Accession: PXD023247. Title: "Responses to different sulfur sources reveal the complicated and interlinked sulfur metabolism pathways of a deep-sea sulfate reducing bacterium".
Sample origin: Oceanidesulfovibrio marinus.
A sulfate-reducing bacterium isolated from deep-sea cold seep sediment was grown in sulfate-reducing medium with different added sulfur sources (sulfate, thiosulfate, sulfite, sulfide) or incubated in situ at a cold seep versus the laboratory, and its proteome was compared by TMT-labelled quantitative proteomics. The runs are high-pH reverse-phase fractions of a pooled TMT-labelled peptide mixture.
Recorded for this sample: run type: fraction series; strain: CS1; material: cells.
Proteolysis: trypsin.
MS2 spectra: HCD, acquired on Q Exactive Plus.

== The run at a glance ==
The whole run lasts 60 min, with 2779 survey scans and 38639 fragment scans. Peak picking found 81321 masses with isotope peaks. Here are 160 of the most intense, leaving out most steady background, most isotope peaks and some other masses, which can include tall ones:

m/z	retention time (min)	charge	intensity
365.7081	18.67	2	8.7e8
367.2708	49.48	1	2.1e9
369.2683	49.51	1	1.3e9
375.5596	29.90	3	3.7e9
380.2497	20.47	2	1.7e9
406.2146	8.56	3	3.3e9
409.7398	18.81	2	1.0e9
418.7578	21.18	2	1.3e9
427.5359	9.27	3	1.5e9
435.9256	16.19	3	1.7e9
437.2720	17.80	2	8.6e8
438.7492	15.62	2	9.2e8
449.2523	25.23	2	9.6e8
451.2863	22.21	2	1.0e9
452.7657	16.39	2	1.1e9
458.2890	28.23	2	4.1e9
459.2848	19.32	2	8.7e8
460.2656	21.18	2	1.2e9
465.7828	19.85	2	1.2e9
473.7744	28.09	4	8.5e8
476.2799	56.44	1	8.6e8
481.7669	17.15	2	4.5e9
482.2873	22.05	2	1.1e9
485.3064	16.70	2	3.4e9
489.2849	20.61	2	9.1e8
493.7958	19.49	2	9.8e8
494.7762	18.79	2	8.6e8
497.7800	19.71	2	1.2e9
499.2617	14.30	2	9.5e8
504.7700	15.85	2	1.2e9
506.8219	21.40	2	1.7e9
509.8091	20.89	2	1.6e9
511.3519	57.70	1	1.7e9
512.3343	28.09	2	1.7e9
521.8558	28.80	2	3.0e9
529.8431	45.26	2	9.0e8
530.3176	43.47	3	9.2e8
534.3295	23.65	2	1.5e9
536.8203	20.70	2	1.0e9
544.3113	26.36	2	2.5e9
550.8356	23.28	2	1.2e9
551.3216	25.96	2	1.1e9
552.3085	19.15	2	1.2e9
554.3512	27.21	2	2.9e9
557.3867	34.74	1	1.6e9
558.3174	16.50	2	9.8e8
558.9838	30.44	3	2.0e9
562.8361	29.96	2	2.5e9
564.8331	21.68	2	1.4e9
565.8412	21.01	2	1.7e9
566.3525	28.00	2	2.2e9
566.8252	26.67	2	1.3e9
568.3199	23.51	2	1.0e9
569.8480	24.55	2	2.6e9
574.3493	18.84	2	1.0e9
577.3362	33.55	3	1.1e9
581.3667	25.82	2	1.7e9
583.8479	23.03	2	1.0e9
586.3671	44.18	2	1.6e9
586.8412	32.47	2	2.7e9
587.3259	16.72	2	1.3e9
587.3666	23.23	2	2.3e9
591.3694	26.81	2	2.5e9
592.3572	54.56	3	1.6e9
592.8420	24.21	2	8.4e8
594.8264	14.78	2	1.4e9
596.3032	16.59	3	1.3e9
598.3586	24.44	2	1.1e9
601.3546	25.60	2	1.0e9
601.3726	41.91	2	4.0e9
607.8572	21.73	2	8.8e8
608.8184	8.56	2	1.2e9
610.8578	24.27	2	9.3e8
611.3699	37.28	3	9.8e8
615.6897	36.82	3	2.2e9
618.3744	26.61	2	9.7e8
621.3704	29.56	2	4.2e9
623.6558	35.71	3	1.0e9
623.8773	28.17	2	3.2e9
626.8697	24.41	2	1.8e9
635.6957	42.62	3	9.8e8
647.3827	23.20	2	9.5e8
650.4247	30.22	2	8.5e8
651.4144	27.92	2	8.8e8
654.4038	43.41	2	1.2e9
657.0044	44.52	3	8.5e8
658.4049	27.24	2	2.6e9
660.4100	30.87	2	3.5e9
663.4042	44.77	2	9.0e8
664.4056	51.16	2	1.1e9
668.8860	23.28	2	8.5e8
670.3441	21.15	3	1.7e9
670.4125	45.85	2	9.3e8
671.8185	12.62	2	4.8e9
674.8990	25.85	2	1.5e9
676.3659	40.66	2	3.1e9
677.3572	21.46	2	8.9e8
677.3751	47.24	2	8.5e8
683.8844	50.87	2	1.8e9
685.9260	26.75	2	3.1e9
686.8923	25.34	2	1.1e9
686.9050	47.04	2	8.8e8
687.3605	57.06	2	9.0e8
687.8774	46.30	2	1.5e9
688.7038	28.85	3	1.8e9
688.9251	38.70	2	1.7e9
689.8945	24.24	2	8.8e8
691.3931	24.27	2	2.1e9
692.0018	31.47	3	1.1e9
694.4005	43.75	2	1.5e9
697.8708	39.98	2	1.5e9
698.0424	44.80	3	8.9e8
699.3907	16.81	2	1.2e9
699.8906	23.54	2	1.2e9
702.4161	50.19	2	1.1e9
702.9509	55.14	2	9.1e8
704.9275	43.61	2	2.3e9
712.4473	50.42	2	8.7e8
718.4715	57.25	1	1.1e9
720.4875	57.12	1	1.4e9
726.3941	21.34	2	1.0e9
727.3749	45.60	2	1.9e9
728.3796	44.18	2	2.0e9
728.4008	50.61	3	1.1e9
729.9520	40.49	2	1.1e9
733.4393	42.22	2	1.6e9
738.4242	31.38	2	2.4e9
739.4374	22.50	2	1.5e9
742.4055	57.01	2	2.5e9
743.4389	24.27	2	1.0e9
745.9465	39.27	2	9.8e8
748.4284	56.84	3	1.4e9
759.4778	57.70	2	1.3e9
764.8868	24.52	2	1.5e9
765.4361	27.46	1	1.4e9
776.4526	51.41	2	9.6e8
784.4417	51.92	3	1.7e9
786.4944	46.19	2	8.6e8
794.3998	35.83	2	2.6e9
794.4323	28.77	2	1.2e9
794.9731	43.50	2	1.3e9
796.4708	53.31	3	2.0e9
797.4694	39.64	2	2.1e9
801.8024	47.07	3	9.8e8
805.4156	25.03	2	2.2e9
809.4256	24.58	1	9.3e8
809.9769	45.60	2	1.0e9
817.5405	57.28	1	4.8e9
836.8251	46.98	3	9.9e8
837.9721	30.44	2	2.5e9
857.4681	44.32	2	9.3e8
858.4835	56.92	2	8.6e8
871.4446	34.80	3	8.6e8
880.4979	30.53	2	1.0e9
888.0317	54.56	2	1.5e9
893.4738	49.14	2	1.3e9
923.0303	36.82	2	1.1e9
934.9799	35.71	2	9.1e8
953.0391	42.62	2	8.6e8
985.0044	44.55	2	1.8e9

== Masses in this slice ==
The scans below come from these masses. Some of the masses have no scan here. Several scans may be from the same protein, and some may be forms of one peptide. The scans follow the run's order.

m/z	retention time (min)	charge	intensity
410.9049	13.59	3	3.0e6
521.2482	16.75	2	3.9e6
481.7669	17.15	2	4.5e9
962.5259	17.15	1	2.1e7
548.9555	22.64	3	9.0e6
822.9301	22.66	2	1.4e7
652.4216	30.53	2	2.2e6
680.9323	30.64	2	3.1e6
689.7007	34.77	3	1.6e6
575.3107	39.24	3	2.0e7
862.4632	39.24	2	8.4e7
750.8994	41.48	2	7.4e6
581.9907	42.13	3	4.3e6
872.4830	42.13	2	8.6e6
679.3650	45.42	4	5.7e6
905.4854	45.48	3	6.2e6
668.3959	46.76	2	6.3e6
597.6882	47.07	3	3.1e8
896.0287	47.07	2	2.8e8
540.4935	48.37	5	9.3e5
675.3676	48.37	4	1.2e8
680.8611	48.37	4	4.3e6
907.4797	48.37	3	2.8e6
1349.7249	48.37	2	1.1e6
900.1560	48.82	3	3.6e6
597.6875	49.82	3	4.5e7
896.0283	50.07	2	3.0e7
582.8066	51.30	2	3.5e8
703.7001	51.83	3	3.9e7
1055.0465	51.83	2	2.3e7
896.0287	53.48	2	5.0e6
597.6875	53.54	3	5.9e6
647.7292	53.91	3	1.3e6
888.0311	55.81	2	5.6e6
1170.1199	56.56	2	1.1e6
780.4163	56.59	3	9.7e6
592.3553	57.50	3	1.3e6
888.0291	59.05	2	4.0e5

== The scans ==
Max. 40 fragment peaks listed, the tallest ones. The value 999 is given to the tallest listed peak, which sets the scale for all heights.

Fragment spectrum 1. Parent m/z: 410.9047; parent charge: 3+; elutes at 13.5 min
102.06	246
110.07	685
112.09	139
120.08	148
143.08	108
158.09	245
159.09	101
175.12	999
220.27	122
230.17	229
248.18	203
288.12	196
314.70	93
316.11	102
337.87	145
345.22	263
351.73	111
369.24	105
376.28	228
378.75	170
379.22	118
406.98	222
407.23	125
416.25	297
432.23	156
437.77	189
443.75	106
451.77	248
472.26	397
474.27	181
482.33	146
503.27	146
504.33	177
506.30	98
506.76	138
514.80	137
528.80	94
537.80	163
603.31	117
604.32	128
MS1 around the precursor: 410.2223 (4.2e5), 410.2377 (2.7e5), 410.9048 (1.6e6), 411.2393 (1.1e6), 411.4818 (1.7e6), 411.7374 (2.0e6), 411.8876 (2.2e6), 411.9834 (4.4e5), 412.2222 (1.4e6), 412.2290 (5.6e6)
Ion assignments: 175.12 = y1 +R, 345.22 = y3 +GI, 474.27 = y4 +E, 603.31 = y5 +E, 314.70 = b3²⁺ +[+229.1629]-RLE, 379.22 = b4²⁺ +E, 443.75 = b5²⁺ +E, 472.26 = b6²⁺ +G, 528.80 = b7²⁺ +I, 158.09 = y1-NH3, 482.33 = b2-NH3, 316.11 = EEG internal, 102.06 = immonium E, 112.09 = immonium R-NH3, 230.17 = cleaved tag
Sequence: [+229.1629]-RLEEEGIR
Est. probability: 98%
Not ruled out: none close
From: diguanylate cyclase (E8L03_10610, A0ABX6NFI1)

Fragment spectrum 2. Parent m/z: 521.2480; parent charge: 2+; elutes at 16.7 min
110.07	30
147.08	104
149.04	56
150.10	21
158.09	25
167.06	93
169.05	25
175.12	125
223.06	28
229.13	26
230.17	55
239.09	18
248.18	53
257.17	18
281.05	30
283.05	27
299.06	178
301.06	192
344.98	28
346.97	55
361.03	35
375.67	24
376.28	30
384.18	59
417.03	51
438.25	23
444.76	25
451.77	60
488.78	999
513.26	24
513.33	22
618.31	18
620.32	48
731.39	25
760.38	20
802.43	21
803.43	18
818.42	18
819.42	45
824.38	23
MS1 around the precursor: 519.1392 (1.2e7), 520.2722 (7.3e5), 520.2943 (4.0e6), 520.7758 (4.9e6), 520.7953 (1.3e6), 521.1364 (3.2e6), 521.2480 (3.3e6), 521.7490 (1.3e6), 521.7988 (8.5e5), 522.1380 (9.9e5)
Ion assignments: 147.08 = y1 +Q, 620.32 = b3 +[+229.1629]-FEN, 824.38 = b5 +M[+15.9949]G, 760.38 = b5-CH4SO, 230.17 = cleaved tag
Sequence: [+229.1629]-FENM[+15.9949]GAQ
Est. probability: 45%
Not ruled out: something else [55%]
From: Chaperonin GroEL (groL, A0A6P1ZMB9), if the peptide is right

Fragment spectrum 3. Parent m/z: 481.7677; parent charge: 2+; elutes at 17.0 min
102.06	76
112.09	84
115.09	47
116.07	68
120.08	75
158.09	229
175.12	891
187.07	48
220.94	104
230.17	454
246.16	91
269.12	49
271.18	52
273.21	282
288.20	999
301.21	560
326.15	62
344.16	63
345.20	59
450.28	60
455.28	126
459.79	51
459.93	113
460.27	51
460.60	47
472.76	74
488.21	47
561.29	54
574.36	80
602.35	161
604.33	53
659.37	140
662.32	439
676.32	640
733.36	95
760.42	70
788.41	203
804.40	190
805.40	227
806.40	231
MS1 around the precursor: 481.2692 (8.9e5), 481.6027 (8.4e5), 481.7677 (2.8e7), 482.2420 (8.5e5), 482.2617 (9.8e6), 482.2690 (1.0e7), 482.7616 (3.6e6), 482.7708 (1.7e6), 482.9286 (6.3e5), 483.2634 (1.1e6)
Ion assignments: 175.12 = y1 +R, 662.32 = y6, 301.21 = b1 +[+229.1629]-A, 455.28 = b3 +PG, 602.35 = b4 +F, 659.37 = b5 +G, 788.41 = b6 +E, 158.09 = y1-NH3, 344.16 = y3-NH3, 273.21 = a1, 574.36 = a4, 760.42 = a6, 472.76 = p-H2O²⁺, 187.07 = GE internal, 488.21 = PGFGE internal, 102.06 = immonium E, 112.09 = immonium R-NH3, 120.08 = immonium F, 230.17 = cleaved tag
Sequence: [+229.1629]-APGFGER
Est. probability: 98%
Not ruled out: none close
From: Chaperonin GroEL (groL, A0A6P1ZMB9)

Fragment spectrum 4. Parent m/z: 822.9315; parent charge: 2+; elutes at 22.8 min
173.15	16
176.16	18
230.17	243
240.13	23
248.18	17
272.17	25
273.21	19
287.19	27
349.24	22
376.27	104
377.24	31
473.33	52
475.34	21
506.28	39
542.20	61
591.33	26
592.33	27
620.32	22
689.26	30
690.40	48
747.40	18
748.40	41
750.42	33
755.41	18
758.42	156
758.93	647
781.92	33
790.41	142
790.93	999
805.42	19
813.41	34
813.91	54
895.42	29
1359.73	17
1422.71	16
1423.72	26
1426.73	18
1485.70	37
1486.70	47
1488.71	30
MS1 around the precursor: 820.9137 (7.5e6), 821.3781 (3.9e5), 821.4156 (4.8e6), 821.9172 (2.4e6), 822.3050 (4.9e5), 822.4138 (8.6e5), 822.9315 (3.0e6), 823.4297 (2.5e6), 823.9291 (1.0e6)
Ion assignments: 376.27 = y1 +K[+229.1629], 475.34 = y2 +V, 377.24 = b1 +[+229.1629]-F, 506.28 = b2 +E, 620.32 = b3 +N, 895.42 = b6 +M[+15.9949]GA, 349.24 = a1, 592.33 = a3, 790.93 = p-CH4SO²⁺, 230.17 = cleaved tag
Sequence: [+229.1629]-FENM[+15.9949]GAQM[+15.9949]VK[+229.1629]
Est. probability: 90%
Not ruled out: none close
From: Chaperonin GroEL (groL, A0A6P1ZMB9)

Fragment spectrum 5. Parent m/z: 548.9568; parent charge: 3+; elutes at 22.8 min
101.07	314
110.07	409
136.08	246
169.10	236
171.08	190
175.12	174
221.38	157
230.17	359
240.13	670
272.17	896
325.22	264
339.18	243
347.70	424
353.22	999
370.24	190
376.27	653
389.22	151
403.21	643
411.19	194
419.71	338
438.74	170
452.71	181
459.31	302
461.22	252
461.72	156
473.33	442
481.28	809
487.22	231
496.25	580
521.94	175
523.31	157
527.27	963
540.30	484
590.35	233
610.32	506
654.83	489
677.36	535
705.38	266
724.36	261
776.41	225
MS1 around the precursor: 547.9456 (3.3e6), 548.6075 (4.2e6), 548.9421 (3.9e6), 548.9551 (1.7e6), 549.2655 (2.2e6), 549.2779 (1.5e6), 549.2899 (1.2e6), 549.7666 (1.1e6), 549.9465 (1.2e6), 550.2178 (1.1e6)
Ion assignments: 376.27 = y1 +K[+229.1629], 101.07 = immonium Q, 230.17 = cleaved tag
Sequence: [+229.1629]-FENM[+15.9949]GAQM[+15.9949]VK[+229.1629]
Est. probability: 60%
Not ruled out: something else [40%]
From: Chaperonin GroEL (groL, A0A6P1ZMB9), if the peptide is right

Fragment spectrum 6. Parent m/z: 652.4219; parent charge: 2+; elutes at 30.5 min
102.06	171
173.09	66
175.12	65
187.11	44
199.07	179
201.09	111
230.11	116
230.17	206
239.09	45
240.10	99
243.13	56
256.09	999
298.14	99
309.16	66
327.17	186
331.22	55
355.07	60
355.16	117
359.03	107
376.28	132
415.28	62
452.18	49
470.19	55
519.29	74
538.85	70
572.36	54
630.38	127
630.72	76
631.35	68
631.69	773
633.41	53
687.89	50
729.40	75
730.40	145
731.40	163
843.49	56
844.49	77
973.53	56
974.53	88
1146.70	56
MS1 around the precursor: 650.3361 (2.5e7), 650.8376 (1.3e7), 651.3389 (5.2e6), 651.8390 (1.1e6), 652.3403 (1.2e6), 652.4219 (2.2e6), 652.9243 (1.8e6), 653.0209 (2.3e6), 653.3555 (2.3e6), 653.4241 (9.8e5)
Ion assignments: 376.28 = y1 +K[+229.1629], 633.41 = y4 +SAV, 331.22 = b1 +[+229.1629]-T, 572.36 = b3 +LQ, 230.17 = cleaved tag
Sequence: [+229.1629]-TLQVSAVK[+229.1629]
Est. probability: 60%
Not ruled out: something else [40%]
From: Chaperonin GroEL (groL, A0A6P1ZMB9), if the peptide is right

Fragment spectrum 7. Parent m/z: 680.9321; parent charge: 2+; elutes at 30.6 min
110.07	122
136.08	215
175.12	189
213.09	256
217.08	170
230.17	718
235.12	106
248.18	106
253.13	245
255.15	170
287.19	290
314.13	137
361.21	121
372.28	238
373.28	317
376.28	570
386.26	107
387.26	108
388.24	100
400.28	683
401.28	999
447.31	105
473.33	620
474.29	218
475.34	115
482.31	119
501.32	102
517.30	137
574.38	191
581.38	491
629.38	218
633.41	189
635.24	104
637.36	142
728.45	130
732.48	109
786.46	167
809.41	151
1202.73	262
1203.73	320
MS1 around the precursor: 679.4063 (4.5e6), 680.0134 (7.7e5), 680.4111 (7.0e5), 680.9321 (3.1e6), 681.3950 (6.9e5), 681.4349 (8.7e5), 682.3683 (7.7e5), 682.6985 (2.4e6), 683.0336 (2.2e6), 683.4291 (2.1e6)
Ion assignments: 376.28 = y1 +K[+229.1629], 475.34 = y2 +V, 633.41 = y4 +SA, 732.48 = y5 +V, 287.19 = b1 +[+229.1629]-G, 388.24 = b2 +T, 501.32 = b3 +L, 629.38 = b4 +Q, 728.45 = b5 +V, 473.33 = a3, 230.17 = cleaved tag
Sequence: [+229.1629]-GTLQVSAVK[+229.1629]
Est. probability: 99%
Not ruled out: none close
From: Chaperonin GroEL (groL, A0A6P1ZMB9)

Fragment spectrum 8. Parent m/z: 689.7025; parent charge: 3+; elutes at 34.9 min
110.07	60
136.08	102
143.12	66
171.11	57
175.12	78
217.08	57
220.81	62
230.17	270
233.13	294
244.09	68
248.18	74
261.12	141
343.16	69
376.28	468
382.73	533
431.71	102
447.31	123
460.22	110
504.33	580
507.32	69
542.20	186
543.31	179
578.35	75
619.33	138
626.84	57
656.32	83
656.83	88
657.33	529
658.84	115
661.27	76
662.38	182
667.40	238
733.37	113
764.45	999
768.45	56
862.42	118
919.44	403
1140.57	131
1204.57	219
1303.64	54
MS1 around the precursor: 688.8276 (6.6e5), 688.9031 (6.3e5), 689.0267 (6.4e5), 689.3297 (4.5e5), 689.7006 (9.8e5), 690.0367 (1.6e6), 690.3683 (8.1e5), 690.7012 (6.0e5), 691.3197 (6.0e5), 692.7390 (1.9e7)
Ion assignments: 376.28 = y1 +K[+229.1629], 447.31 = y2 +A, 504.33 = y3 +G, 667.40 = y4 +Y, 764.45 = y5 +P, 382.73 = y5²⁺, 619.33 = b3 +[+229.1629]-M[+15.9949]EI, 733.37 = b4 +N, 862.42 = b5 +E, 919.44 = b6 +G, 1204.57 = b9 +IGD, 1303.64 = b10 +V, 1140.57 = b9-CH4SO, 143.12 = GI-CO internal, 171.11 = GI internal, 233.13 = PY-CO internal, 244.09 = NE internal, 261.12 = PY internal, 343.16 = GIGD internal, 136.08 = immonium Y, 230.17 = cleaved tag
Sequence: [+229.1629]-M[+15.9949]EINEGIGDVPYGAK[+229.1629]
Est. probability: 99%
Not ruled out: none close
From: Uncharacterized protein (E8L03_01090, A0ABX6NBP9)

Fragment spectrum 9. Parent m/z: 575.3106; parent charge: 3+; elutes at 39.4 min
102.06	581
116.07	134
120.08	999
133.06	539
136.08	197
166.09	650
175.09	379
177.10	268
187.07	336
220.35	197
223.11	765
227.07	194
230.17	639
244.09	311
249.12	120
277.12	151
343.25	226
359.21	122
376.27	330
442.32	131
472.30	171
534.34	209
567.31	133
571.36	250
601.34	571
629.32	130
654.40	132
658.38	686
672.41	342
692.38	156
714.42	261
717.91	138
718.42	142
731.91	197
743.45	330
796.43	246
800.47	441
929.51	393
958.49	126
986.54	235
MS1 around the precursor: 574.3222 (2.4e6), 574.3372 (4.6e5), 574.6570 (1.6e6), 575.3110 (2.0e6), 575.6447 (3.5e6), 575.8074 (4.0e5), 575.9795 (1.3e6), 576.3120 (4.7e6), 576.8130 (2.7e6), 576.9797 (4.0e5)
Ion assignments: 133.06 = y1 +N, 359.21 = b1 +[+229.1629]-E, 472.30 = b2 +I, 601.34 = b3 +E, 714.42 = b4 +L, 958.49 = b6 +ED, 658.38 = b7²⁺ +K[+229.1629], 731.91 = b8²⁺ +F, 796.43 = b9²⁺ +E, 244.09 = y2-H2O, 102.06 = immonium E, 120.08 = immonium F, 230.17 = cleaved tag
Sequence: [+229.1629]-EIELEDK[+229.1629]FEN
Est. probability: 99%
Not ruled out: none close
From: Chaperonin GroEL (groL, A0A6P1ZMB9)

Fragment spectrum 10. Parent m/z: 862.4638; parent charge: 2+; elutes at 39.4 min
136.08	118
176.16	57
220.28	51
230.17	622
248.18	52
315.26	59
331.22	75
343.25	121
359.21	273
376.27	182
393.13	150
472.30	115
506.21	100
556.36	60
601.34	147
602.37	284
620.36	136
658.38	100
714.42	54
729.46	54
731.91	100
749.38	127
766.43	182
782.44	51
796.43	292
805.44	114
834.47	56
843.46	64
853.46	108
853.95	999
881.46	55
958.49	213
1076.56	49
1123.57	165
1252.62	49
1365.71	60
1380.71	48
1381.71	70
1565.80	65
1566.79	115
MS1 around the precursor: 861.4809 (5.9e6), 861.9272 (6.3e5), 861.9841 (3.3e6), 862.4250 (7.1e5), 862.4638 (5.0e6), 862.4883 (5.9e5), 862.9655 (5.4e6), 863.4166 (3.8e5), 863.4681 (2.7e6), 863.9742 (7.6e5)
Same neutral mass as scan 9, in a different charge state and at about the same time. The peaks in common include scan 9's b1, b2, b3, b4, b6, b7²⁺, b8²⁺ and b9²⁺.
Ion assignments: 766.43 = y4, 881.46 = y5 +D, 1252.62 = y8 +ELE, 1365.71 = y9 +I, 359.21 = b1 +[+229.1629]-E, 472.30 = b2 +I, 601.34 = b3 +E, 714.42 = b4 +L, 843.46 = b5 +E, 958.49 = b6 +D, 658.38 = b7²⁺ +K[+229.1629], 731.91 = b8²⁺ +F, 796.43 = b9²⁺ +E, 331.22 = a1, 853.46 = p-H2O²⁺, 853.95 = p-NH3²⁺, 620.36 = DK[+229.1629]F internal, 230.17 = cleaved tag
Sequence: [+229.1629]-EIELEDK[+229.1629]FEN
Est. probability: 99%
Not ruled out: none close
From: Chaperonin GroEL (groL, A0A6P1ZMB9)

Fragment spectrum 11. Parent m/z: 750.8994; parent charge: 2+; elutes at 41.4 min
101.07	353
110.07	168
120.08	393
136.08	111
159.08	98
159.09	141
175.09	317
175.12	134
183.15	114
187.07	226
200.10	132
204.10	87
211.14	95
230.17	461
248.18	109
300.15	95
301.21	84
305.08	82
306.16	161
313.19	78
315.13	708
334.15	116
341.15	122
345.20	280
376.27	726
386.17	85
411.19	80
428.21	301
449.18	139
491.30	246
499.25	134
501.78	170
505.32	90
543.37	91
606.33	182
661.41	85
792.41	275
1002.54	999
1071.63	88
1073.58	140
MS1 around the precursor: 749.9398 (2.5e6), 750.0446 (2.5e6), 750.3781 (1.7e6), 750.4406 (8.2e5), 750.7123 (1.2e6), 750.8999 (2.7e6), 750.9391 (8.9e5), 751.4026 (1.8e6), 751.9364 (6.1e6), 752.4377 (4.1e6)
Ion assignments: 376.27 = y1 +K[+229.1629], 491.30 = y2 +D, 606.33 = y3 +D, 792.41 = y4 +W, 1002.54 = y6 +PL, 501.78 = y6²⁺, 1073.58 = y7 +A, 187.07 = b2 +DA, 315.13 = b3 +Q, 428.21 = b4 +L, 499.25 = b5 +A, 411.19 = b4-NH3, 159.08 = a2, 183.15 = PL-CO internal, 200.10 = AQ internal, 211.14 = PL internal, 313.19 = AQL internal, 101.07 = immonium Q, 159.09 = immonium W, 230.17 = cleaved tag
Sequence: DAQLAPLWDDK[+229.1629]
Est. probability: 99%
Not ruled out: none close
From: Uncharacterized protein (E8L03_01090, A0ABX6NBP9)

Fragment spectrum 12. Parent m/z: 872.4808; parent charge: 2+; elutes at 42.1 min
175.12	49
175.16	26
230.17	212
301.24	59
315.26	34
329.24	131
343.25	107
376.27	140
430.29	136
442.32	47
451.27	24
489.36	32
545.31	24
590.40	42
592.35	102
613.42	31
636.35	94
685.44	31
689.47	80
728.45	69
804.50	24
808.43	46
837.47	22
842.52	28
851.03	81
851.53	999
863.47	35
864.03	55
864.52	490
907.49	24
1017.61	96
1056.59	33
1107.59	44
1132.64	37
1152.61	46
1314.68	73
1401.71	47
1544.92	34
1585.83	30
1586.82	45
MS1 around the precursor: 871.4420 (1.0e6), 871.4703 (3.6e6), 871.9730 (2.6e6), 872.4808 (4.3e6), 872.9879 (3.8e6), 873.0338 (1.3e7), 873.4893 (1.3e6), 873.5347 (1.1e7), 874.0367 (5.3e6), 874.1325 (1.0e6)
Ion assignments: 376.27 = y1 +K[+229.1629], 592.35 = y3 +SE, 808.43 = y5 +TD, 907.49 = y6 +V, 1314.68 = y9 +PYF, 1401.71 = y10 +S, 343.25 = b1 +[+229.1629]-L, 430.29 = b2 +S, 837.47 = b5 +PYF, 1152.61 = b8 +VTD, 315.26 = a1, 863.47 = p-H2O²⁺, 230.17 = cleaved tag
Sequence: [+229.1629]-LSPYFVTDSEK[+229.1629]
Est. probability: 99%
Not ruled out: none close
From: Chaperonin GroEL (groL, A0A6P1ZMB9)

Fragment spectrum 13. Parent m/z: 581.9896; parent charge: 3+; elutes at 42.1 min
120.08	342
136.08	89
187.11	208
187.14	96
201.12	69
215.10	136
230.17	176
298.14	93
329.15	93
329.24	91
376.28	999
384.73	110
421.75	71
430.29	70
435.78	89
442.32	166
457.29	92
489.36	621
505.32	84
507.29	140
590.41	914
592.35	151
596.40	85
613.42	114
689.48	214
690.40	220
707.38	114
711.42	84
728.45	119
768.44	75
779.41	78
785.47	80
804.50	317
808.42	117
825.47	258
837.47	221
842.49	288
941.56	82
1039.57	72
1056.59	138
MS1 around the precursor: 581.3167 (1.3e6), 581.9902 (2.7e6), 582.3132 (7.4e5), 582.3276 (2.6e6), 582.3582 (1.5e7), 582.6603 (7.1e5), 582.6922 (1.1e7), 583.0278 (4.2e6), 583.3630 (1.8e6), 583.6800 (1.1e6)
The same neutral mass as scan 12, at another charge and at about the same time. Shared peaks include that scan's b2, b5, y1, y3 and y5.
Ion assignments: 376.28 = y1 +K[+229.1629], 505.32 = y2 +E, 592.35 = y3 +S, 707.38 = y4 +D, 808.42 = y5 +T, 430.29 = b2 +[+229.1629]-LS, 690.40 = b4 +PY, 837.47 = b5 +F, 120.08 = immonium F, 136.08 = immonium Y, 230.17 = cleaved tag
Sequence: [+229.1629]-LSPYFVTDSEK[+229.1629]
Est. probability: 99%
Not ruled out: none close
From: Chaperonin GroEL (groL, A0A6P1ZMB9)

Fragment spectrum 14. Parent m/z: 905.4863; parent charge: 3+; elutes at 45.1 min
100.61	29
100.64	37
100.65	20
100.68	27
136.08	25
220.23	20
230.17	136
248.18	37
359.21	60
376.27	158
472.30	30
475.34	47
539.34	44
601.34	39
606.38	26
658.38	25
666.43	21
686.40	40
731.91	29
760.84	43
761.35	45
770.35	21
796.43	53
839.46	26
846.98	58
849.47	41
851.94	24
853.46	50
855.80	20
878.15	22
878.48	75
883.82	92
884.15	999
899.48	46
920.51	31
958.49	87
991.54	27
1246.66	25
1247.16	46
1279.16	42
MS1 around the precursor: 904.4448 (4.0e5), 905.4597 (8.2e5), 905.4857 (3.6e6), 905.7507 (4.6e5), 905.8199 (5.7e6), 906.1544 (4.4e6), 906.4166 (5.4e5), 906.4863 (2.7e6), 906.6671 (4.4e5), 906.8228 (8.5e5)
Compared with scan 10, this peptide measures about 990.52 Da heavier. The peaks in common include that scan's b1, b2, b3, b6, b7²⁺, b8²⁺ and b9²⁺.
Ion assignments: 376.27 = y1 +K[+229.1629], 475.34 = y2 +V, 606.38 = y3 +M, 359.21 = b1 +[+229.1629]-E, 472.30 = b2 +I, 601.34 = b3 +E, 958.49 = b6 +LED, 658.38 = b7²⁺ +K[+229.1629], 731.91 = b8²⁺ +F, 796.43 = b9²⁺ +E, 853.46 = b10²⁺ +N, 884.15 = p-CH4SO³⁺, 899.48 = p-H2O³⁺, 230.17 = cleaved tag
Sequence: [+229.1629]-EIELEDK[+229.1629]FENM[+15.9949]GAQMVK[+229.1629]
Est. probability: 95%
Not ruled out: none close
From: Chaperonin GroEL (groL, A0A6P1ZMB9)
Probably mixed in: [+229.1629]-HDIYYNTEDGTLAAAYFYK[+229.1629] (3+), giving 539.34 = y2, 686.40 = y3, 849.47 = y4, 920.51 = y5, 991.54 = y6

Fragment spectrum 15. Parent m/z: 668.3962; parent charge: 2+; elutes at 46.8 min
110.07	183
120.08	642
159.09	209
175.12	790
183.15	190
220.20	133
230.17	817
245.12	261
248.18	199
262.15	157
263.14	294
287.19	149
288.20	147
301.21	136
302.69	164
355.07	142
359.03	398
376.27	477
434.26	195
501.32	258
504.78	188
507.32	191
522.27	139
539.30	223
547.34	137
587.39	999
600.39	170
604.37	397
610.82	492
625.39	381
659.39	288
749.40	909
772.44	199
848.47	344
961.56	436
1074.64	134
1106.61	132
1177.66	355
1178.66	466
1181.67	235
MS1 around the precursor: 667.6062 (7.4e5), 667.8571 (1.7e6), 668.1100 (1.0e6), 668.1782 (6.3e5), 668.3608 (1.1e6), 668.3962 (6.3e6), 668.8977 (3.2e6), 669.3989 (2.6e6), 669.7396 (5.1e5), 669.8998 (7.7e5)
Ion assignments: 175.12 = y1 +R, 262.15 = y2 +S, 587.39 = y5 +VLI, 287.19 = b1 +[+229.1629]-G, 434.26 = b2 +F, 547.34 = b3 +I, 749.40 = b5 +SD, 848.47 = b6 +V, 961.56 = b7 +L, 1074.64 = b8 +I, 245.12 = y2-NH3, 659.39 = p-H2O²⁺, 120.08 = immonium F, 230.17 = cleaved tag
Sequence: [+229.1629]-GFISDVLISR
Est. probability: 99%
Not ruled out: none close
From: diguanylate cyclase (E8L03_10610, A0ABX6NFI1)
Probably mixed in: [+229.1629]-ASLVGDFNDWDK[+229.1629]DAAPMK[+229.1629] (4+), giving 376.27 = y1, 501.32 = b3, 507.32 = y2, 600.39 = b4, 604.37 = y3, 772.44 = b6

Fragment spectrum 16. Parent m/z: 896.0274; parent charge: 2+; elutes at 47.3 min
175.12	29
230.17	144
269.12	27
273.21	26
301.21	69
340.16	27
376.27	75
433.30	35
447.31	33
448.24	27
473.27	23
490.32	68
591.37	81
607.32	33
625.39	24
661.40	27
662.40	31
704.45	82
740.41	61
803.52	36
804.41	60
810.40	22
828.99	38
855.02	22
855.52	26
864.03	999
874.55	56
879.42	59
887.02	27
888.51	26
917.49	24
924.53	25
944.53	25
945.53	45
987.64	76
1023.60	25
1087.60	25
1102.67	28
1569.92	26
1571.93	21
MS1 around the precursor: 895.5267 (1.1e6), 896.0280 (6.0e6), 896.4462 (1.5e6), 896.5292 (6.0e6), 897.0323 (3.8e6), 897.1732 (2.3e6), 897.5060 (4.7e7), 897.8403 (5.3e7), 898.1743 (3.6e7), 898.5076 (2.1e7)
Ion assignments: 376.27 = y1 +K[+229.1629], 433.30 = y2 +G, 490.32 = y3 +G, 591.37 = y4 +T, 704.45 = y5 +L, 803.52 = y6 +V, 874.55 = y7 +A, 987.64 = y8 +I, 1102.67 = y9 +D, 301.21 = b1 +[+229.1629]-A, 448.24 = b2 +M[+15.9949], 804.41 = b5 +LQD, 917.49 = b6 +I, 1087.60 = b8 +AV, 625.39 = b4-CH4SO, 740.41 = b5-CH4SO, 924.53 = b7-CH4SO, 1023.60 = b8-CH4SO, 273.21 = a1, 864.03 = p-CH4SO²⁺, 887.02 = p-H2O²⁺, 230.17 = cleaved tag
Sequence: [+229.1629]-AM[+15.9949]LQDIAVLTGGK[+229.1629]
Est. probability: 99%
Not ruled out: none close
From: Chaperonin GroEL (groL, A0A6P1ZMB9)

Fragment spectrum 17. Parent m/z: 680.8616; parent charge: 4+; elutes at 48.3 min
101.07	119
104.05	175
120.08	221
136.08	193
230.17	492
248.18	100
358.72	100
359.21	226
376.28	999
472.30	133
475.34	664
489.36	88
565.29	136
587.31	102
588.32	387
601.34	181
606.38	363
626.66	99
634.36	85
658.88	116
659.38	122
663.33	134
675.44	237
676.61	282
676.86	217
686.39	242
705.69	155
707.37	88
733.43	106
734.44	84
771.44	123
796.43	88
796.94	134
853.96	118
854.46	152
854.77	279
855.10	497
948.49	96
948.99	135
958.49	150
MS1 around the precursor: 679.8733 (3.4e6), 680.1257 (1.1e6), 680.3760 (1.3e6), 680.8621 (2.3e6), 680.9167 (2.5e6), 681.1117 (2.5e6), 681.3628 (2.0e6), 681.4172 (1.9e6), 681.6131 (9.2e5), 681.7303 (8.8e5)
Ion assignments: nothing assigned
Sequence: no reliable match

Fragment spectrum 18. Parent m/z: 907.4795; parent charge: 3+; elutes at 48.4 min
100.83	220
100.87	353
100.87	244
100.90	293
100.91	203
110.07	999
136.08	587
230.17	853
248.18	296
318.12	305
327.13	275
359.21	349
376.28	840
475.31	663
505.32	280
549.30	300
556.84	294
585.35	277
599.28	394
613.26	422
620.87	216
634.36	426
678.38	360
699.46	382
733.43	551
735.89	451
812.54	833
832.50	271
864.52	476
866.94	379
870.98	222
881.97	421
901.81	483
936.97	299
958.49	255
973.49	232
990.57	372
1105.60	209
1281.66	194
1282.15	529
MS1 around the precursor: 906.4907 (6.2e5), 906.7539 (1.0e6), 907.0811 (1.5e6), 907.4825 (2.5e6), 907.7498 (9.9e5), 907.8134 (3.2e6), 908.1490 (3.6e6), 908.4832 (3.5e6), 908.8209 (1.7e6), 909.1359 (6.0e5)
Ion assignments: 376.28 = y1 +K[+229.1629], 881.97 = y11²⁺, 359.21 = b1 +[+229.1629]-E, 958.49 = b6, 901.81 = p-NH3³⁺, 230.17 = cleaved tag
Sequence: [+229.1629]-EIELEDK[+229.1629]FENMGAQMVK[+229.1629] + a sodium ion in place of a proton (+21.982 Da) (site open)
Est. probability: 30%
Not ruled out: something else [70%]
From: Chaperonin GroEL (groL, A0A6P1ZMB9), if the peptide is right

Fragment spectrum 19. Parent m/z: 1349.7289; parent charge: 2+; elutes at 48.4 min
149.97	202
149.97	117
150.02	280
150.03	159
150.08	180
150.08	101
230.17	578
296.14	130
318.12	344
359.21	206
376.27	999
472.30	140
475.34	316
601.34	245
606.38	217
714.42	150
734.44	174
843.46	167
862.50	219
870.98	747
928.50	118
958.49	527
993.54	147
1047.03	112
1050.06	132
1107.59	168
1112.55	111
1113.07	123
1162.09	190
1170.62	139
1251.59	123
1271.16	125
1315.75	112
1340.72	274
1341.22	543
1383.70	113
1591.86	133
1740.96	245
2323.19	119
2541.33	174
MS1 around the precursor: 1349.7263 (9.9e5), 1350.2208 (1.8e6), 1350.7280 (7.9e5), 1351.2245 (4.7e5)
Relative to scan 14, this peptide measures about 15.99 Da lighter. Recurring here: scan 14's b1, b2, b3, b6, y1, y2 and y3.
Ion assignments: 376.27 = y1 +K[+229.1629], 475.34 = y2 +V, 606.38 = y3 +M, 734.44 = y4 +Q, 862.50 = y6 +GA, 993.54 = y7 +M, 1107.59 = y8 +N, 1383.70 = y10 +FE, 1740.96 = y11 +K[+229.1629], 870.98 = y11²⁺, 928.50 = y12²⁺ +D, 1170.62 = y16²⁺, 359.21 = b1 +[+229.1629]-E, 472.30 = b2 +I, 601.34 = b3 +E, 714.42 = b4 +L, 843.46 = b5 +E, 958.49 = b6 +D, 1315.75 = b7 +K[+229.1629], 1591.86 = b9 +FE, 1047.03 = b14²⁺, 1112.55 = b15²⁺ +M, 2323.19 = b16 +V, 1162.09 = b16²⁺, 1340.72 = p-H2O²⁺, 1341.22 = p-NH3²⁺, 230.17 = cleaved tag
Sequence: [+229.1629]-EIELEDK[+229.1629]FENMGAQMVK[+229.1629]
Est. probability: 99%
Not ruled out: none close
From: Chaperonin GroEL (groL, A0A6P1ZMB9)

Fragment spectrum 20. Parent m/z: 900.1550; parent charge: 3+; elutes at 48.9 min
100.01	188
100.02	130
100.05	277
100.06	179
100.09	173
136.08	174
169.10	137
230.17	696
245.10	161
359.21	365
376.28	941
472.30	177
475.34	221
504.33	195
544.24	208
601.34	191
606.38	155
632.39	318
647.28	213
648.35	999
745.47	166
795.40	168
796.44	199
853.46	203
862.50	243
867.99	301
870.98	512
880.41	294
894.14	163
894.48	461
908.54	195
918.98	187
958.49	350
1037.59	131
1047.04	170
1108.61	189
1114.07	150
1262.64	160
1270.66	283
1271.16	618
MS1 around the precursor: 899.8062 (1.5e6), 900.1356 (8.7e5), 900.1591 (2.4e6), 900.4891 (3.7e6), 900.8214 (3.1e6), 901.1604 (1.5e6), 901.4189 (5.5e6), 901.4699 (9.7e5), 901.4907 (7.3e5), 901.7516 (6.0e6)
Same neutral mass as scan 19, at another charge and at about the same time. The peaks in common include that scan's b3, b6, b14²⁺, y1, y2, y3, y6 and y11²⁺.
Ion assignments: 376.28 = y1 +K[+229.1629], 475.34 = y2 +V, 606.38 = y3 +M, 862.50 = y6 +GAQ, 870.98 = y11²⁺, 1114.07 = y15²⁺, 359.21 = b1 +[+229.1629]-E, 472.30 = b2 +I, 601.34 = b3 +E, 958.49 = b6 +LED, 796.44 = b9²⁺ +K[+229.1629]FE, 853.46 = b10²⁺ +N, 918.98 = b11²⁺ +M, 1047.04 = b14²⁺ +GAQ, 894.14 = p-H2O³⁺, 894.48 = p-NH3³⁺, 230.17 = cleaved tag
Sequence: [+229.1629]-EIELEDK[+229.1629]FENMGAQMVK[+229.1629]
Est. probability: 99%
Not ruled out: none close
From: Chaperonin GroEL (groL, A0A6P1ZMB9)

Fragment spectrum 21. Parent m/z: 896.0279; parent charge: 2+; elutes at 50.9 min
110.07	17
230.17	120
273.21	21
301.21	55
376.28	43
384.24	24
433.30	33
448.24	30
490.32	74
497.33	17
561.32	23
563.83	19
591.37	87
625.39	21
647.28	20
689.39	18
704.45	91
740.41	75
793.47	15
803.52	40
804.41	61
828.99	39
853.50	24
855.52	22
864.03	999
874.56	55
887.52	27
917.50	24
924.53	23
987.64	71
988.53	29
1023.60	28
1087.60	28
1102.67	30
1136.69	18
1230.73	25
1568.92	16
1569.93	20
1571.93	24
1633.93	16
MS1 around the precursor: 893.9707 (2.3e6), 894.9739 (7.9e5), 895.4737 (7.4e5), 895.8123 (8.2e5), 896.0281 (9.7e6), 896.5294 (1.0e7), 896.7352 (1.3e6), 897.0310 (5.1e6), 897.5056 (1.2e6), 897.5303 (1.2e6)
The same precursor as scan 16, but 4 min later. Recurring here: scan 16's y2, y3, y4, y5, y6, y7, y8 and y9.
Ion assignments: 376.28 = y1 +K[+229.1629], 433.30 = y2 +G, 490.32 = y3 +G, 591.37 = y4 +T, 704.45 = y5 +L, 803.52 = y6 +V, 874.56 = y7 +A, 987.64 = y8 +I, 1102.67 = y9 +D, 1230.73 = y10 +Q, 301.21 = b1 +[+229.1629]-A, 448.24 = b2 +M[+15.9949], 561.32 = b3 +L, 689.39 = b4 +Q, 804.41 = b5 +D, 917.50 = b6 +I, 988.53 = b7 +A, 1087.60 = b8 +V, 384.24 = b2-CH4SO, 497.33 = b3-CH4SO, 625.39 = b4-CH4SO, 740.41 = b5-CH4SO, 853.50 = b6-CH4SO, 924.53 = b7-CH4SO, 1023.60 = b8-CH4SO, 1136.69 = b9-CH4SO, 273.21 = a1, 864.03 = p-CH4SO²⁺, 887.52 = p-NH3²⁺, 230.17 = cleaved tag
Sequence: [+229.1629]-AM[+15.9949]LQDIAVLTGGK[+229.1629]
Est. probability: 99%
Not ruled out: none close
From: Chaperonin GroEL (groL, A0A6P1ZMB9)

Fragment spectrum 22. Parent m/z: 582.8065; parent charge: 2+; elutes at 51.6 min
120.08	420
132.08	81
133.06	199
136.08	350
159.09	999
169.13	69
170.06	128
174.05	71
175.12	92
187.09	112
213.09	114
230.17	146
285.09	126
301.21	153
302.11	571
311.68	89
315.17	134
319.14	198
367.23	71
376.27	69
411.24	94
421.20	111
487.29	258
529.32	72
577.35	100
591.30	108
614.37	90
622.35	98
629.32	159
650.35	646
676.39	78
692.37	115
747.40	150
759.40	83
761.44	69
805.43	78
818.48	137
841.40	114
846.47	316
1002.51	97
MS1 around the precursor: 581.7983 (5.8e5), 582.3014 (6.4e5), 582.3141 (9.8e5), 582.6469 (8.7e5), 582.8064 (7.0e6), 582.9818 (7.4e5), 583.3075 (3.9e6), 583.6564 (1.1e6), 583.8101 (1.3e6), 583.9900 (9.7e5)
Ion assignments: nothing assigned
Sequence: no peptide assigned

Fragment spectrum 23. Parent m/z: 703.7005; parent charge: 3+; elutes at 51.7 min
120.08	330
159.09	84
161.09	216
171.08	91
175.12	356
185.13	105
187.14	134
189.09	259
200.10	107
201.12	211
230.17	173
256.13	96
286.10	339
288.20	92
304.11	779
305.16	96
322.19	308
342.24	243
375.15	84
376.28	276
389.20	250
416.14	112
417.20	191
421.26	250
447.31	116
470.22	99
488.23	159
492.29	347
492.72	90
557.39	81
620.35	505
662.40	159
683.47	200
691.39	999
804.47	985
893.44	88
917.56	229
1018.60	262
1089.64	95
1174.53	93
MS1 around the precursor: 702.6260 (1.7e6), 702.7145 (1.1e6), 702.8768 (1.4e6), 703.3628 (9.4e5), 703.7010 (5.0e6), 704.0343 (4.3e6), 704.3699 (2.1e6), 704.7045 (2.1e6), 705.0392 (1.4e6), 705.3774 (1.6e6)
Ion assignments: 175.12 = y1 +R, 322.19 = y2 +F, 421.26 = y3 +V, 492.29 = y4 +A, 620.35 = y5 +Q, 691.39 = y6 +A, 804.47 = y7 +L, 917.56 = y8 +I, 1018.60 = y9 +T, 1089.64 = y10 +A, 189.09 = b2 +TS, 304.11 = b3 +D, 417.20 = b4 +I, 488.23 = b5 +A, 305.16 = y2-NH3, 171.08 = b2-H2O, 286.10 = b3-H2O, 470.22 = b5-H2O, 1174.53 = b13-H2O, 161.09 = a2, 389.20 = a4, 185.13 = IA internal, 200.10 = AQ internal, 375.15 = DGTT internal, 120.08 = immonium F
Sequence: TSDIAGDGTTTATILAQAVFR
Est. probability: 99%
Not ruled out: none close
From: Chaperonin GroEL (groL, A0A6P1ZMB9)

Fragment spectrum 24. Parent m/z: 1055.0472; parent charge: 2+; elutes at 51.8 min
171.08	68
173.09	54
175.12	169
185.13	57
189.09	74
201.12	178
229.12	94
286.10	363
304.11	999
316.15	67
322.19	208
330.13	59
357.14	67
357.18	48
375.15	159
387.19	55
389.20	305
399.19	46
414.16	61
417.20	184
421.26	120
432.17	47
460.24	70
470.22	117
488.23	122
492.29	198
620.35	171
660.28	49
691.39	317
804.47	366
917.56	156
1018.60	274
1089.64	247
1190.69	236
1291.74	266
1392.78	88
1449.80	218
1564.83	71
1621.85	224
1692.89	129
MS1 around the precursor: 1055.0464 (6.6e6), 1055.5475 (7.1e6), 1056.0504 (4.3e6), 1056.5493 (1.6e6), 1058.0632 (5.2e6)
The same neutral mass as scan 23, in a different charge state and at about the same time. Shared peaks include scan 23's y3, y4, y5, y6, y7, y8, y9 and y10.
Ion assignments: 175.12 = y1 +R, 322.19 = y2 +F, 421.26 = y3 +V, 492.29 = y4 +A, 620.35 = y5 +Q, 691.39 = y6 +A, 804.47 = y7 +L, 917.56 = y8 +I, 1018.60 = y9 +T, 1089.64 = y10 +A, 1190.69 = y11 +T, 1291.74 = y12 +T, 1392.78 = y13 +T, 1449.80 = y14 +G, 1564.83 = y15 +D, 1621.85 = y16 +G, 1692.89 = y17 +A, 189.09 = b2 +TS, 304.11 = b3 +D, 417.20 = b4 +I, 488.23 = b5 +A, 660.28 = b7 +GD, 171.08 = b2-H2O, 286.10 = b3-H2O, 399.19 = b4-H2O, 470.22 = b5-H2O, 389.20 = a4, 460.24 = a5, 173.09 = TA internal, 185.13 = IA internal, 201.12 = DI-CO internal, 229.12 = DI internal, 316.15 = SDI internal, 357.18 = DIAG internal, 375.15 = DGTT internal, 387.19 = SDIA internal
Sequence: TSDIAGDGTTTATILAQAVFR
Est. probability: 99%
Not ruled out: none close
From: Chaperonin GroEL (groL, A0A6P1ZMB9)

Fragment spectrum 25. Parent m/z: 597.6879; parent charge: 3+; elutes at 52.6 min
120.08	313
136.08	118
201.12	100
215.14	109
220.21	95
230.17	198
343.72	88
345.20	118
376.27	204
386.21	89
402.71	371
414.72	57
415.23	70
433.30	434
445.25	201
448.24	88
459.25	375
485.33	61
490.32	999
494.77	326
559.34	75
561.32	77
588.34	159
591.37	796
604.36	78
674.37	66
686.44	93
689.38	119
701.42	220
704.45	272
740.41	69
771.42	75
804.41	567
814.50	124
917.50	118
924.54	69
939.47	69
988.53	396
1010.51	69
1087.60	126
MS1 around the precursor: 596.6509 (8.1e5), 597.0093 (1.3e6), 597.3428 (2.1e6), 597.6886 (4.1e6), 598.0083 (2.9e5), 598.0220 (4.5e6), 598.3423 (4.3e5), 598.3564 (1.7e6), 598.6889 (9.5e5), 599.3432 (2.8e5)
Same neutral mass as scan 21, in a different charge state, but 2 min later. Recurring here: scan 21's b6, b7, b8, y1, y2, y3, y4 and y5.
Ion assignments: 376.27 = y1 +K[+229.1629], 433.30 = y2 +G, 490.32 = y3 +G, 591.37 = y4 +T, 704.45 = y5 +L, 448.24 = b2 +[+229.1629]-AM[+15.9949], 561.32 = b3 +L, 689.38 = b4 +Q, 804.41 = b5 +D, 917.50 = b6 +I, 988.53 = b7 +A, 1087.60 = b8 +V, 686.44 = y5-H2O, 343.72 = y5-H2O²⁺, 740.41 = b5-CH4SO, 924.54 = b7-CH4SO, 215.14 = LT internal, 230.17 = cleaved tag
Sequence: [+229.1629]-AM[+15.9949]LQDIAVLTGGK[+229.1629]
Est. probability: 99%
Not ruled out: none close
From: Chaperonin GroEL (groL, A0A6P1ZMB9)

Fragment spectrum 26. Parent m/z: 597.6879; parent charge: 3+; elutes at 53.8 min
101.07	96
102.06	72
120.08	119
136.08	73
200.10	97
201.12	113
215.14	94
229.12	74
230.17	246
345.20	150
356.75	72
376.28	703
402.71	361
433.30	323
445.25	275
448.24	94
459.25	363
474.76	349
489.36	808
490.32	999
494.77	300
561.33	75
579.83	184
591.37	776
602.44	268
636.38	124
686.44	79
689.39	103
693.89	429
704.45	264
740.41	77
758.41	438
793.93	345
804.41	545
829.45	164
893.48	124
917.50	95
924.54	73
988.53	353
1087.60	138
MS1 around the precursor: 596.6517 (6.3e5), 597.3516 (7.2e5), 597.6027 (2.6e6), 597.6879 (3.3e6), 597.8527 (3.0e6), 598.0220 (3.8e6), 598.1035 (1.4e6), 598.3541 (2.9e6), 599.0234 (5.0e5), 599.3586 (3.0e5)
The same precursor as scan 25. Shared peaks include scan 25's b6, b7, b8, y1, y2, y3, y4 and y5.
Ion assignments: 376.28 = y1 +K[+229.1629], 433.30 = y2 +G, 490.32 = y3 +G, 591.37 = y4 +T, 704.45 = y5 +L, 448.24 = b2 +[+229.1629]-AM[+15.9949], 561.33 = b3 +L, 689.39 = b4 +Q, 804.41 = b5 +D, 917.50 = b6 +I, 988.53 = b7 +A, 1087.60 = b8 +V, 686.44 = y5-H2O, 740.41 = b5-CH4SO, 924.54 = b7-CH4SO, 201.12 = DI-CO internal, 215.14 = LT internal, 229.12 = DI internal, 101.07 = immonium Q, 230.17 = cleaved tag
Sequence: [+229.1629]-AM[+15.9949]LQDIAVLTGGK[+229.1629]
Est. probability: 99%
Not ruled out: none close
From: Chaperonin GroEL (groL, A0A6P1ZMB9)

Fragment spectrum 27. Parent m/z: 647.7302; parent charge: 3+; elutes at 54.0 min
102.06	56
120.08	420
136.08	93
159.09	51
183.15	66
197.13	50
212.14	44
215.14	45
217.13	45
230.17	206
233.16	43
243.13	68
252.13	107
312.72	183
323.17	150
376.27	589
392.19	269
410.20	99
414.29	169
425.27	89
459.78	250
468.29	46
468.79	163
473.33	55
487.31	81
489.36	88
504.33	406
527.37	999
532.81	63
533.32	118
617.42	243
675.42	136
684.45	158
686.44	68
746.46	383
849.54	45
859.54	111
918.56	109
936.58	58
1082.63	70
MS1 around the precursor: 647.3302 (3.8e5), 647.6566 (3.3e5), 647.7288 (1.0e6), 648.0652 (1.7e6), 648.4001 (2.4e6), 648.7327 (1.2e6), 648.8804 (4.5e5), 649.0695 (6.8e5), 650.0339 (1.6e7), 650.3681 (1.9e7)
Ion assignments: 376.27 = y1 +K[+229.1629], 489.36 = y2 +L, 675.42 = y4 +GE, 746.46 = y5 +A, 859.54 = y6 +I, 684.45 = b4, 1082.63 = b8, 102.06 = immonium E, 230.17 = cleaved tag
Sequence: [+229.1629]-VIELPATEIAGELK[+229.1629]
Est. probability: 90%
Not ruled out: none close
From: Oxidoreductase (DQK91_10930, A0A6P1ZK45)

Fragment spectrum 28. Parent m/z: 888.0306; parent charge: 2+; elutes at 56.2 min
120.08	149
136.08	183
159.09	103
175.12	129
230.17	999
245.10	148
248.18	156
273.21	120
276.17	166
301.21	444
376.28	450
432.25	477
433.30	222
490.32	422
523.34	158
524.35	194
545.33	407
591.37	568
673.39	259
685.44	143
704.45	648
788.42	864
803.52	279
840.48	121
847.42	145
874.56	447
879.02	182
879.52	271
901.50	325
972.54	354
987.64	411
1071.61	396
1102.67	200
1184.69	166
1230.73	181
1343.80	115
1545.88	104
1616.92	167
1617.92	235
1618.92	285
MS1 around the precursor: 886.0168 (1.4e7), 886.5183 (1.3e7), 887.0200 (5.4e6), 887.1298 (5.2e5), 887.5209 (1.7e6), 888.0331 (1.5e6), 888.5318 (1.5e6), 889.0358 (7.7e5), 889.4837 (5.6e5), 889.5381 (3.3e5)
Relative to scan 16, the neutral mass is about 15.99 Da lighter. Recurring here: that scan's y2, y3, y4, y5, y6, y7, y8 and y9. Moved by the same mass: scan 16's b2 to 432.25, b5 to 788.42, b6 to 901.50, b8 to 1071.61.
Ion assignments: 376.28 = y1 +K[+229.1629], 433.30 = y2 +G, 490.32 = y3 +G, 591.37 = y4 +T, 704.45 = y5 +L, 803.52 = y6 +V, 874.56 = y7 +A, 987.64 = y8 +I, 1102.67 = y9 +D, 1230.73 = y10 +Q, 1343.80 = y11 +L, 301.21 = b1 +[+229.1629]-A, 432.25 = b2 +M, 545.33 = b3 +L, 673.39 = b4 +Q, 788.42 = b5 +D, 901.50 = b6 +I, 972.54 = b7 +A, 1071.61 = b8 +V, 1184.69 = b9 +L, 273.21 = a1, 879.02 = p-H2O²⁺, 230.17 = cleaved tag, 879.52 = p-H2O²⁺ isotope
Sequence: [+229.1629]-AMLQDIAVLTGGK[+229.1629]
Est. probability: 99%
Not ruled out: none close
From: Chaperonin GroEL (groL, A0A6P1ZMB9)

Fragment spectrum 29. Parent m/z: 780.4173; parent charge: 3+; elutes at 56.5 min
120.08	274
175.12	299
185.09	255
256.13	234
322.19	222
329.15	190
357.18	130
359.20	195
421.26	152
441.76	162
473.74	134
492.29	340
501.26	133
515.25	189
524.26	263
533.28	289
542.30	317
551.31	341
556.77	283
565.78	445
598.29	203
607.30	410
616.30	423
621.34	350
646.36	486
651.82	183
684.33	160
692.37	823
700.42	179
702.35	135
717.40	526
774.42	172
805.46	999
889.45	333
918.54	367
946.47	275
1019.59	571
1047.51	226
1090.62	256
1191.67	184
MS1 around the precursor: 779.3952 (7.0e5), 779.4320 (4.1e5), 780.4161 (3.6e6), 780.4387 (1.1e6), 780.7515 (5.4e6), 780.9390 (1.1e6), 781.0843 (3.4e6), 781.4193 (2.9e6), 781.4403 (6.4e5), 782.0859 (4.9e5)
Against scan 24, this peptide measures about 230.15 Da heavier. The peaks in common include that scan's y1, y2, y3 and y4.
Ion assignments: 175.12 = y1 +R, 322.19 = y2 +F, 421.26 = y3 +V, 492.29 = y4 +A, 621.34 = y5 +Q[+0.9840], 692.37 = y6 +A, 805.46 = y7 +L, 918.54 = y8 +I, 1019.59 = y9 +T, 1090.62 = y10 +A, 1191.67 = y11 +T, 533.28 = b3 +[+229.1629]-TSD, 646.36 = b4 +I, 717.40 = b5 +A, 774.42 = b6 +G, 889.45 = b7 +D, 946.47 = b8 +G, 1047.51 = b9 +T, 357.18 = DIAG internal, 120.08 = immonium F
Sequence: [+229.1629]-TSDIAGDGTTTATILAQ[+0.9840]AVFR
Est. probability: 99%
Not ruled out: none close
From: Chaperonin GroEL (groL, A0A6P1ZMB9)

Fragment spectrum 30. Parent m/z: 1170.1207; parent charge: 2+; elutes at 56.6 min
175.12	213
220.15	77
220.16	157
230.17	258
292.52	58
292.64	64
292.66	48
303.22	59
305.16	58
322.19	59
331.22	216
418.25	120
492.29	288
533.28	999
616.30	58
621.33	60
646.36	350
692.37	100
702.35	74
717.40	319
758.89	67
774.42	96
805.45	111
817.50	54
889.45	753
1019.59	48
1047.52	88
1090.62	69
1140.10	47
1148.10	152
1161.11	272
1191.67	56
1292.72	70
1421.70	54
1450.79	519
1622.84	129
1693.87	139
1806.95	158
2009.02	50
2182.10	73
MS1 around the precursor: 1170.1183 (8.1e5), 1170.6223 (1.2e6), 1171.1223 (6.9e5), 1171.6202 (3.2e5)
The same neutral mass as scan 29, in a different charge state and at about the same time. The peaks in common include scan 29's y2, y4, y5, y6, y7, y9, y10 and y11.
Ion assignments: 175.12 = y1 +R, 322.19 = y2 +F, 492.29 = y4 +AV, 621.33 = y5 +Q[+0.9840], 692.37 = y6 +A, 805.45 = y7 +L, 1019.59 = y9 +TI, 1090.62 = y10 +A, 1191.67 = y11 +T, 1292.72 = y12 +T, 1450.79 = y14 +GT, 1622.84 = y16 +GD, 1693.87 = y17 +A, 1806.95 = y18 +I, 2009.02 = y20 +SD, 331.22 = b1 +[+229.1629]-T, 418.25 = b2 +S, 533.28 = b3 +D, 646.36 = b4 +I, 717.40 = b5 +A, 774.42 = b6 +G, 889.45 = b7 +D, 1047.52 = b9 +GT, 1421.70 = b13, 305.16 = y2-NH3, 303.22 = a1, 1161.11 = p-H2O²⁺, 230.17 = cleaved tag
Sequence: [+229.1629]-TSDIAGDGTTTATILAQ[+0.9840]AVFR
Est. probability: 99%
Not ruled out: none close
From: Chaperonin GroEL (groL, A0A6P1ZMB9)

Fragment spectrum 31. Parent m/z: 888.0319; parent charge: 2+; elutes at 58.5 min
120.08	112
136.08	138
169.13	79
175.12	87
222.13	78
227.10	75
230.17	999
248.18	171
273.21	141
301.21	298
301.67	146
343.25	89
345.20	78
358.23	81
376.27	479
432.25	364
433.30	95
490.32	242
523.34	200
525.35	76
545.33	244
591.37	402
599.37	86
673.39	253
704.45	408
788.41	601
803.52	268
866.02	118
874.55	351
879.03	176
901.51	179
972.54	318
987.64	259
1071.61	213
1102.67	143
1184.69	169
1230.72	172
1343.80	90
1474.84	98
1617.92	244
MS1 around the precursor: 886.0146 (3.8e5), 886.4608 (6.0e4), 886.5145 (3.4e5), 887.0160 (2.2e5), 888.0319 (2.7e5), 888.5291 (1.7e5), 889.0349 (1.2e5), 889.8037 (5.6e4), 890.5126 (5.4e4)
Same precursor as scan 28, but 2 min later. Shared peaks include that scan's y4, y5, y6, y7, y8, y9, y10 and y11.
Ion assignments: 376.27 = y1 +K[+229.1629], 433.30 = y2 +G, 490.32 = y3 +G, 591.37 = y4 +T, 704.45 = y5 +L, 803.52 = y6 +V, 874.55 = y7 +A, 987.64 = y8 +I, 1102.67 = y9 +D, 1230.72 = y10 +Q, 1343.80 = y11 +L, 1474.84 = y12 +M, 301.21 = b1 +[+229.1629]-A, 432.25 = b2 +M, 545.33 = b3 +L, 673.39 = b4 +Q, 788.41 = b5 +D, 901.51 = b6 +I, 972.54 = b7 +A, 1071.61 = b8 +V, 1184.69 = b9 +L, 273.21 = a1, 879.03 = p-H2O²⁺, 230.17 = cleaved tag
Sequence: [+229.1629]-AMLQDIAVLTGGK[+229.1629]
Est. probability: 99%
Not ruled out: none close
From: Chaperonin GroEL (groL, A0A6P1ZMB9)

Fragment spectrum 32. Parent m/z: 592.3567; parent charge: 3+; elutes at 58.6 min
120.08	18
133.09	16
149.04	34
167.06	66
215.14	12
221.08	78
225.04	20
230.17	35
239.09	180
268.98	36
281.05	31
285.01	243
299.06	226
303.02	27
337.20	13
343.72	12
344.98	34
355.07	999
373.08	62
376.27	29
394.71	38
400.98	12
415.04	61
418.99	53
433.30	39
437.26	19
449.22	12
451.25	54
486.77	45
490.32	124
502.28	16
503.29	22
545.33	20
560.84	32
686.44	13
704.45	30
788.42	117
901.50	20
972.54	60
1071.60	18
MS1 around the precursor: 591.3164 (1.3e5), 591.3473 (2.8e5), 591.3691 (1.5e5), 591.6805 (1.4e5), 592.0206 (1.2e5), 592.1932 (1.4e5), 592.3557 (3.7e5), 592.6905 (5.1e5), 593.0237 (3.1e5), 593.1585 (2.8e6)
Same neutral mass as scan 31, in a different charge state and at about the same time. Recurring here: that scan's b5, b6, b7, b8, y1, y2, y3 and y5.
Ion assignments: 376.27 = y1 +K[+229.1629], 433.30 = y2 +G, 490.32 = y3 +G, 704.45 = y5 +LT, 545.33 = b3 +[+229.1629]-AML, 788.42 = b5 +QD, 901.50 = b6 +I, 972.54 = b7 +A, 1071.60 = b8 +V, 686.44 = y5-H2O, 343.72 = y5-H2O²⁺, 230.17 = cleaved tag
Sequence: [+229.1629]-AMLQDIAVLTGGK[+229.1629]
Est. probability: 99%
Not ruled out: none close
From: Chaperonin GroEL (groL, A0A6P1ZMB9)

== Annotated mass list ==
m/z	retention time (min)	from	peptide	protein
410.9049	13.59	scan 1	[+229.1629]-RLEEEGIR	diguanylate cyclase (A0ABX6NFI1)
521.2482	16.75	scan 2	[+229.1629]-FENM[+15.9949]GAQ (only a guess)	groL, if the peptide is right
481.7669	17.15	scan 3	[+229.1629]-APGFGER	groL
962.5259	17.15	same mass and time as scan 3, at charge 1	[+229.1629]-APGFGER	groL
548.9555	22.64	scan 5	[+229.1629]-FENM[+15.9949]GAQM[+15.9949]VK[+229.1629] (uncertain)	groL, if the peptide is right
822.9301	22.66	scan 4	[+229.1629]-FENM[+15.9949]GAQM[+15.9949]VK[+229.1629]	groL
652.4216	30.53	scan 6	[+229.1629]-TLQVSAVK[+229.1629] (uncertain)	groL, if the peptide is right
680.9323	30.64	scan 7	[+229.1629]-GTLQVSAVK[+229.1629]	groL
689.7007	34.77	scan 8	[+229.1629]-M[+15.9949]EINEGIGDVPYGAK[+229.1629]	Uncharacterized protein (A0ABX6NBP9)
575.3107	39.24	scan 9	[+229.1629]-EIELEDK[+229.1629]FEN	groL
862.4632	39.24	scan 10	[+229.1629]-EIELEDK[+229.1629]FEN	groL
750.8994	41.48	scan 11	DAQLAPLWDDK[+229.1629]	Uncharacterized protein (A0ABX6NBP9)
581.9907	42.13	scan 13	[+229.1629]-LSPYFVTDSEK[+229.1629]	groL
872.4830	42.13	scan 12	[+229.1629]-LSPYFVTDSEK[+229.1629]	groL
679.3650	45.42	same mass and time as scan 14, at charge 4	[+229.1629]-EIELEDK[+229.1629]FENM[+15.9949]GAQMVK[+229.1629]	groL
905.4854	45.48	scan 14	[+229.1629]-EIELEDK[+229.1629]FENM[+15.9949]GAQMVK[+229.1629]	groL
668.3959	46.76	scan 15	[+229.1629]-GFISDVLISR	diguanylate cyclase (A0ABX6NFI1)
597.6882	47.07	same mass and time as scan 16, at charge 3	[+229.1629]-AM[+15.9949]LQDIAVLTGGK[+229.1629]	groL
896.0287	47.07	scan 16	[+229.1629]-AM[+15.9949]LQDIAVLTGGK[+229.1629]	groL
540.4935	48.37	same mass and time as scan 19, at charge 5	[+229.1629]-EIELEDK[+229.1629]FENMGAQMVK[+229.1629]	groL
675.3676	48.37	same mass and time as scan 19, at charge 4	[+229.1629]-EIELEDK[+229.1629]FENMGAQMVK[+229.1629]	groL
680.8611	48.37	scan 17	not assigned	-
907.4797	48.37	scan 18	[+229.1629]-EIELEDK[+229.1629]FENMGAQMVK[+229.1629] with a sodium ion in place of a proton (+21.982 Da) (unlocalised) (only a guess)	groL, if the peptide is right
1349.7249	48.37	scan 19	[+229.1629]-EIELEDK[+229.1629]FENMGAQMVK[+229.1629]	groL
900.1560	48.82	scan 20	[+229.1629]-EIELEDK[+229.1629]FENMGAQMVK[+229.1629]	groL
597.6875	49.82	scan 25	[+229.1629]-AM[+15.9949]LQDIAVLTGGK[+229.1629]	groL
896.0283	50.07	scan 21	[+229.1629]-AM[+15.9949]LQDIAVLTGGK[+229.1629]	groL
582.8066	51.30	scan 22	not assigned	-
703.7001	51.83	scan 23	TSDIAGDGTTTATILAQAVFR	groL
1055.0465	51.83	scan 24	TSDIAGDGTTTATILAQAVFR	groL
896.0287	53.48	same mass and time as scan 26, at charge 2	[+229.1629]-AM[+15.9949]LQDIAVLTGGK[+229.1629]	groL
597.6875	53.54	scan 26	[+229.1629]-AM[+15.9949]LQDIAVLTGGK[+229.1629]	groL
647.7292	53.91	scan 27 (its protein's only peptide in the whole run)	[+229.1629]-VIELPATEIAGELK[+229.1629]	Oxidoreductase (A0A6P1ZK45) (rests on one peptide)
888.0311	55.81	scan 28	[+229.1629]-AMLQDIAVLTGGK[+229.1629]	groL
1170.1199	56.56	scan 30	[+229.1629]-TSDIAGDGTTTATILAQ[+0.9840]AVFR	groL
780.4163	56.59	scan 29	[+229.1629]-TSDIAGDGTTTATILAQ[+0.9840]AVFR	groL
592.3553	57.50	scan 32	[+229.1629]-AMLQDIAVLTGGK[+229.1629]	groL
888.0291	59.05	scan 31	[+229.1629]-AMLQDIAVLTGGK[+229.1629]	groL

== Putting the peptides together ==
- Scans 1 and 15: 2 peptides of diguanylate cyclase (E8L03_10610, A0ABX6NFI1). These scans cover residues 137-146 and 374-381 of its 534 residues.
- Scans 3, 4, 7, 9, 10, 12, 13, 14, 16, 19, 20, 21, 23, 24, 25, 26, 28, 29, 30, 31 and 32: 8 peptides of Chaperonin GroEL (groL, A0A6P1ZMB9). These scans cover residues 58-74, 80-100, 199-209, 268-283 and 286-298 of its 548 residues. Scans 2, 5, 6 and 18 may belong here too.
- Scans 8 and 11: 2 peptides of Uncharacterized protein (E8L03_01090, A0ABX6NBP9). These scans cover residues 26-40 and 52-62 of its 173 residues.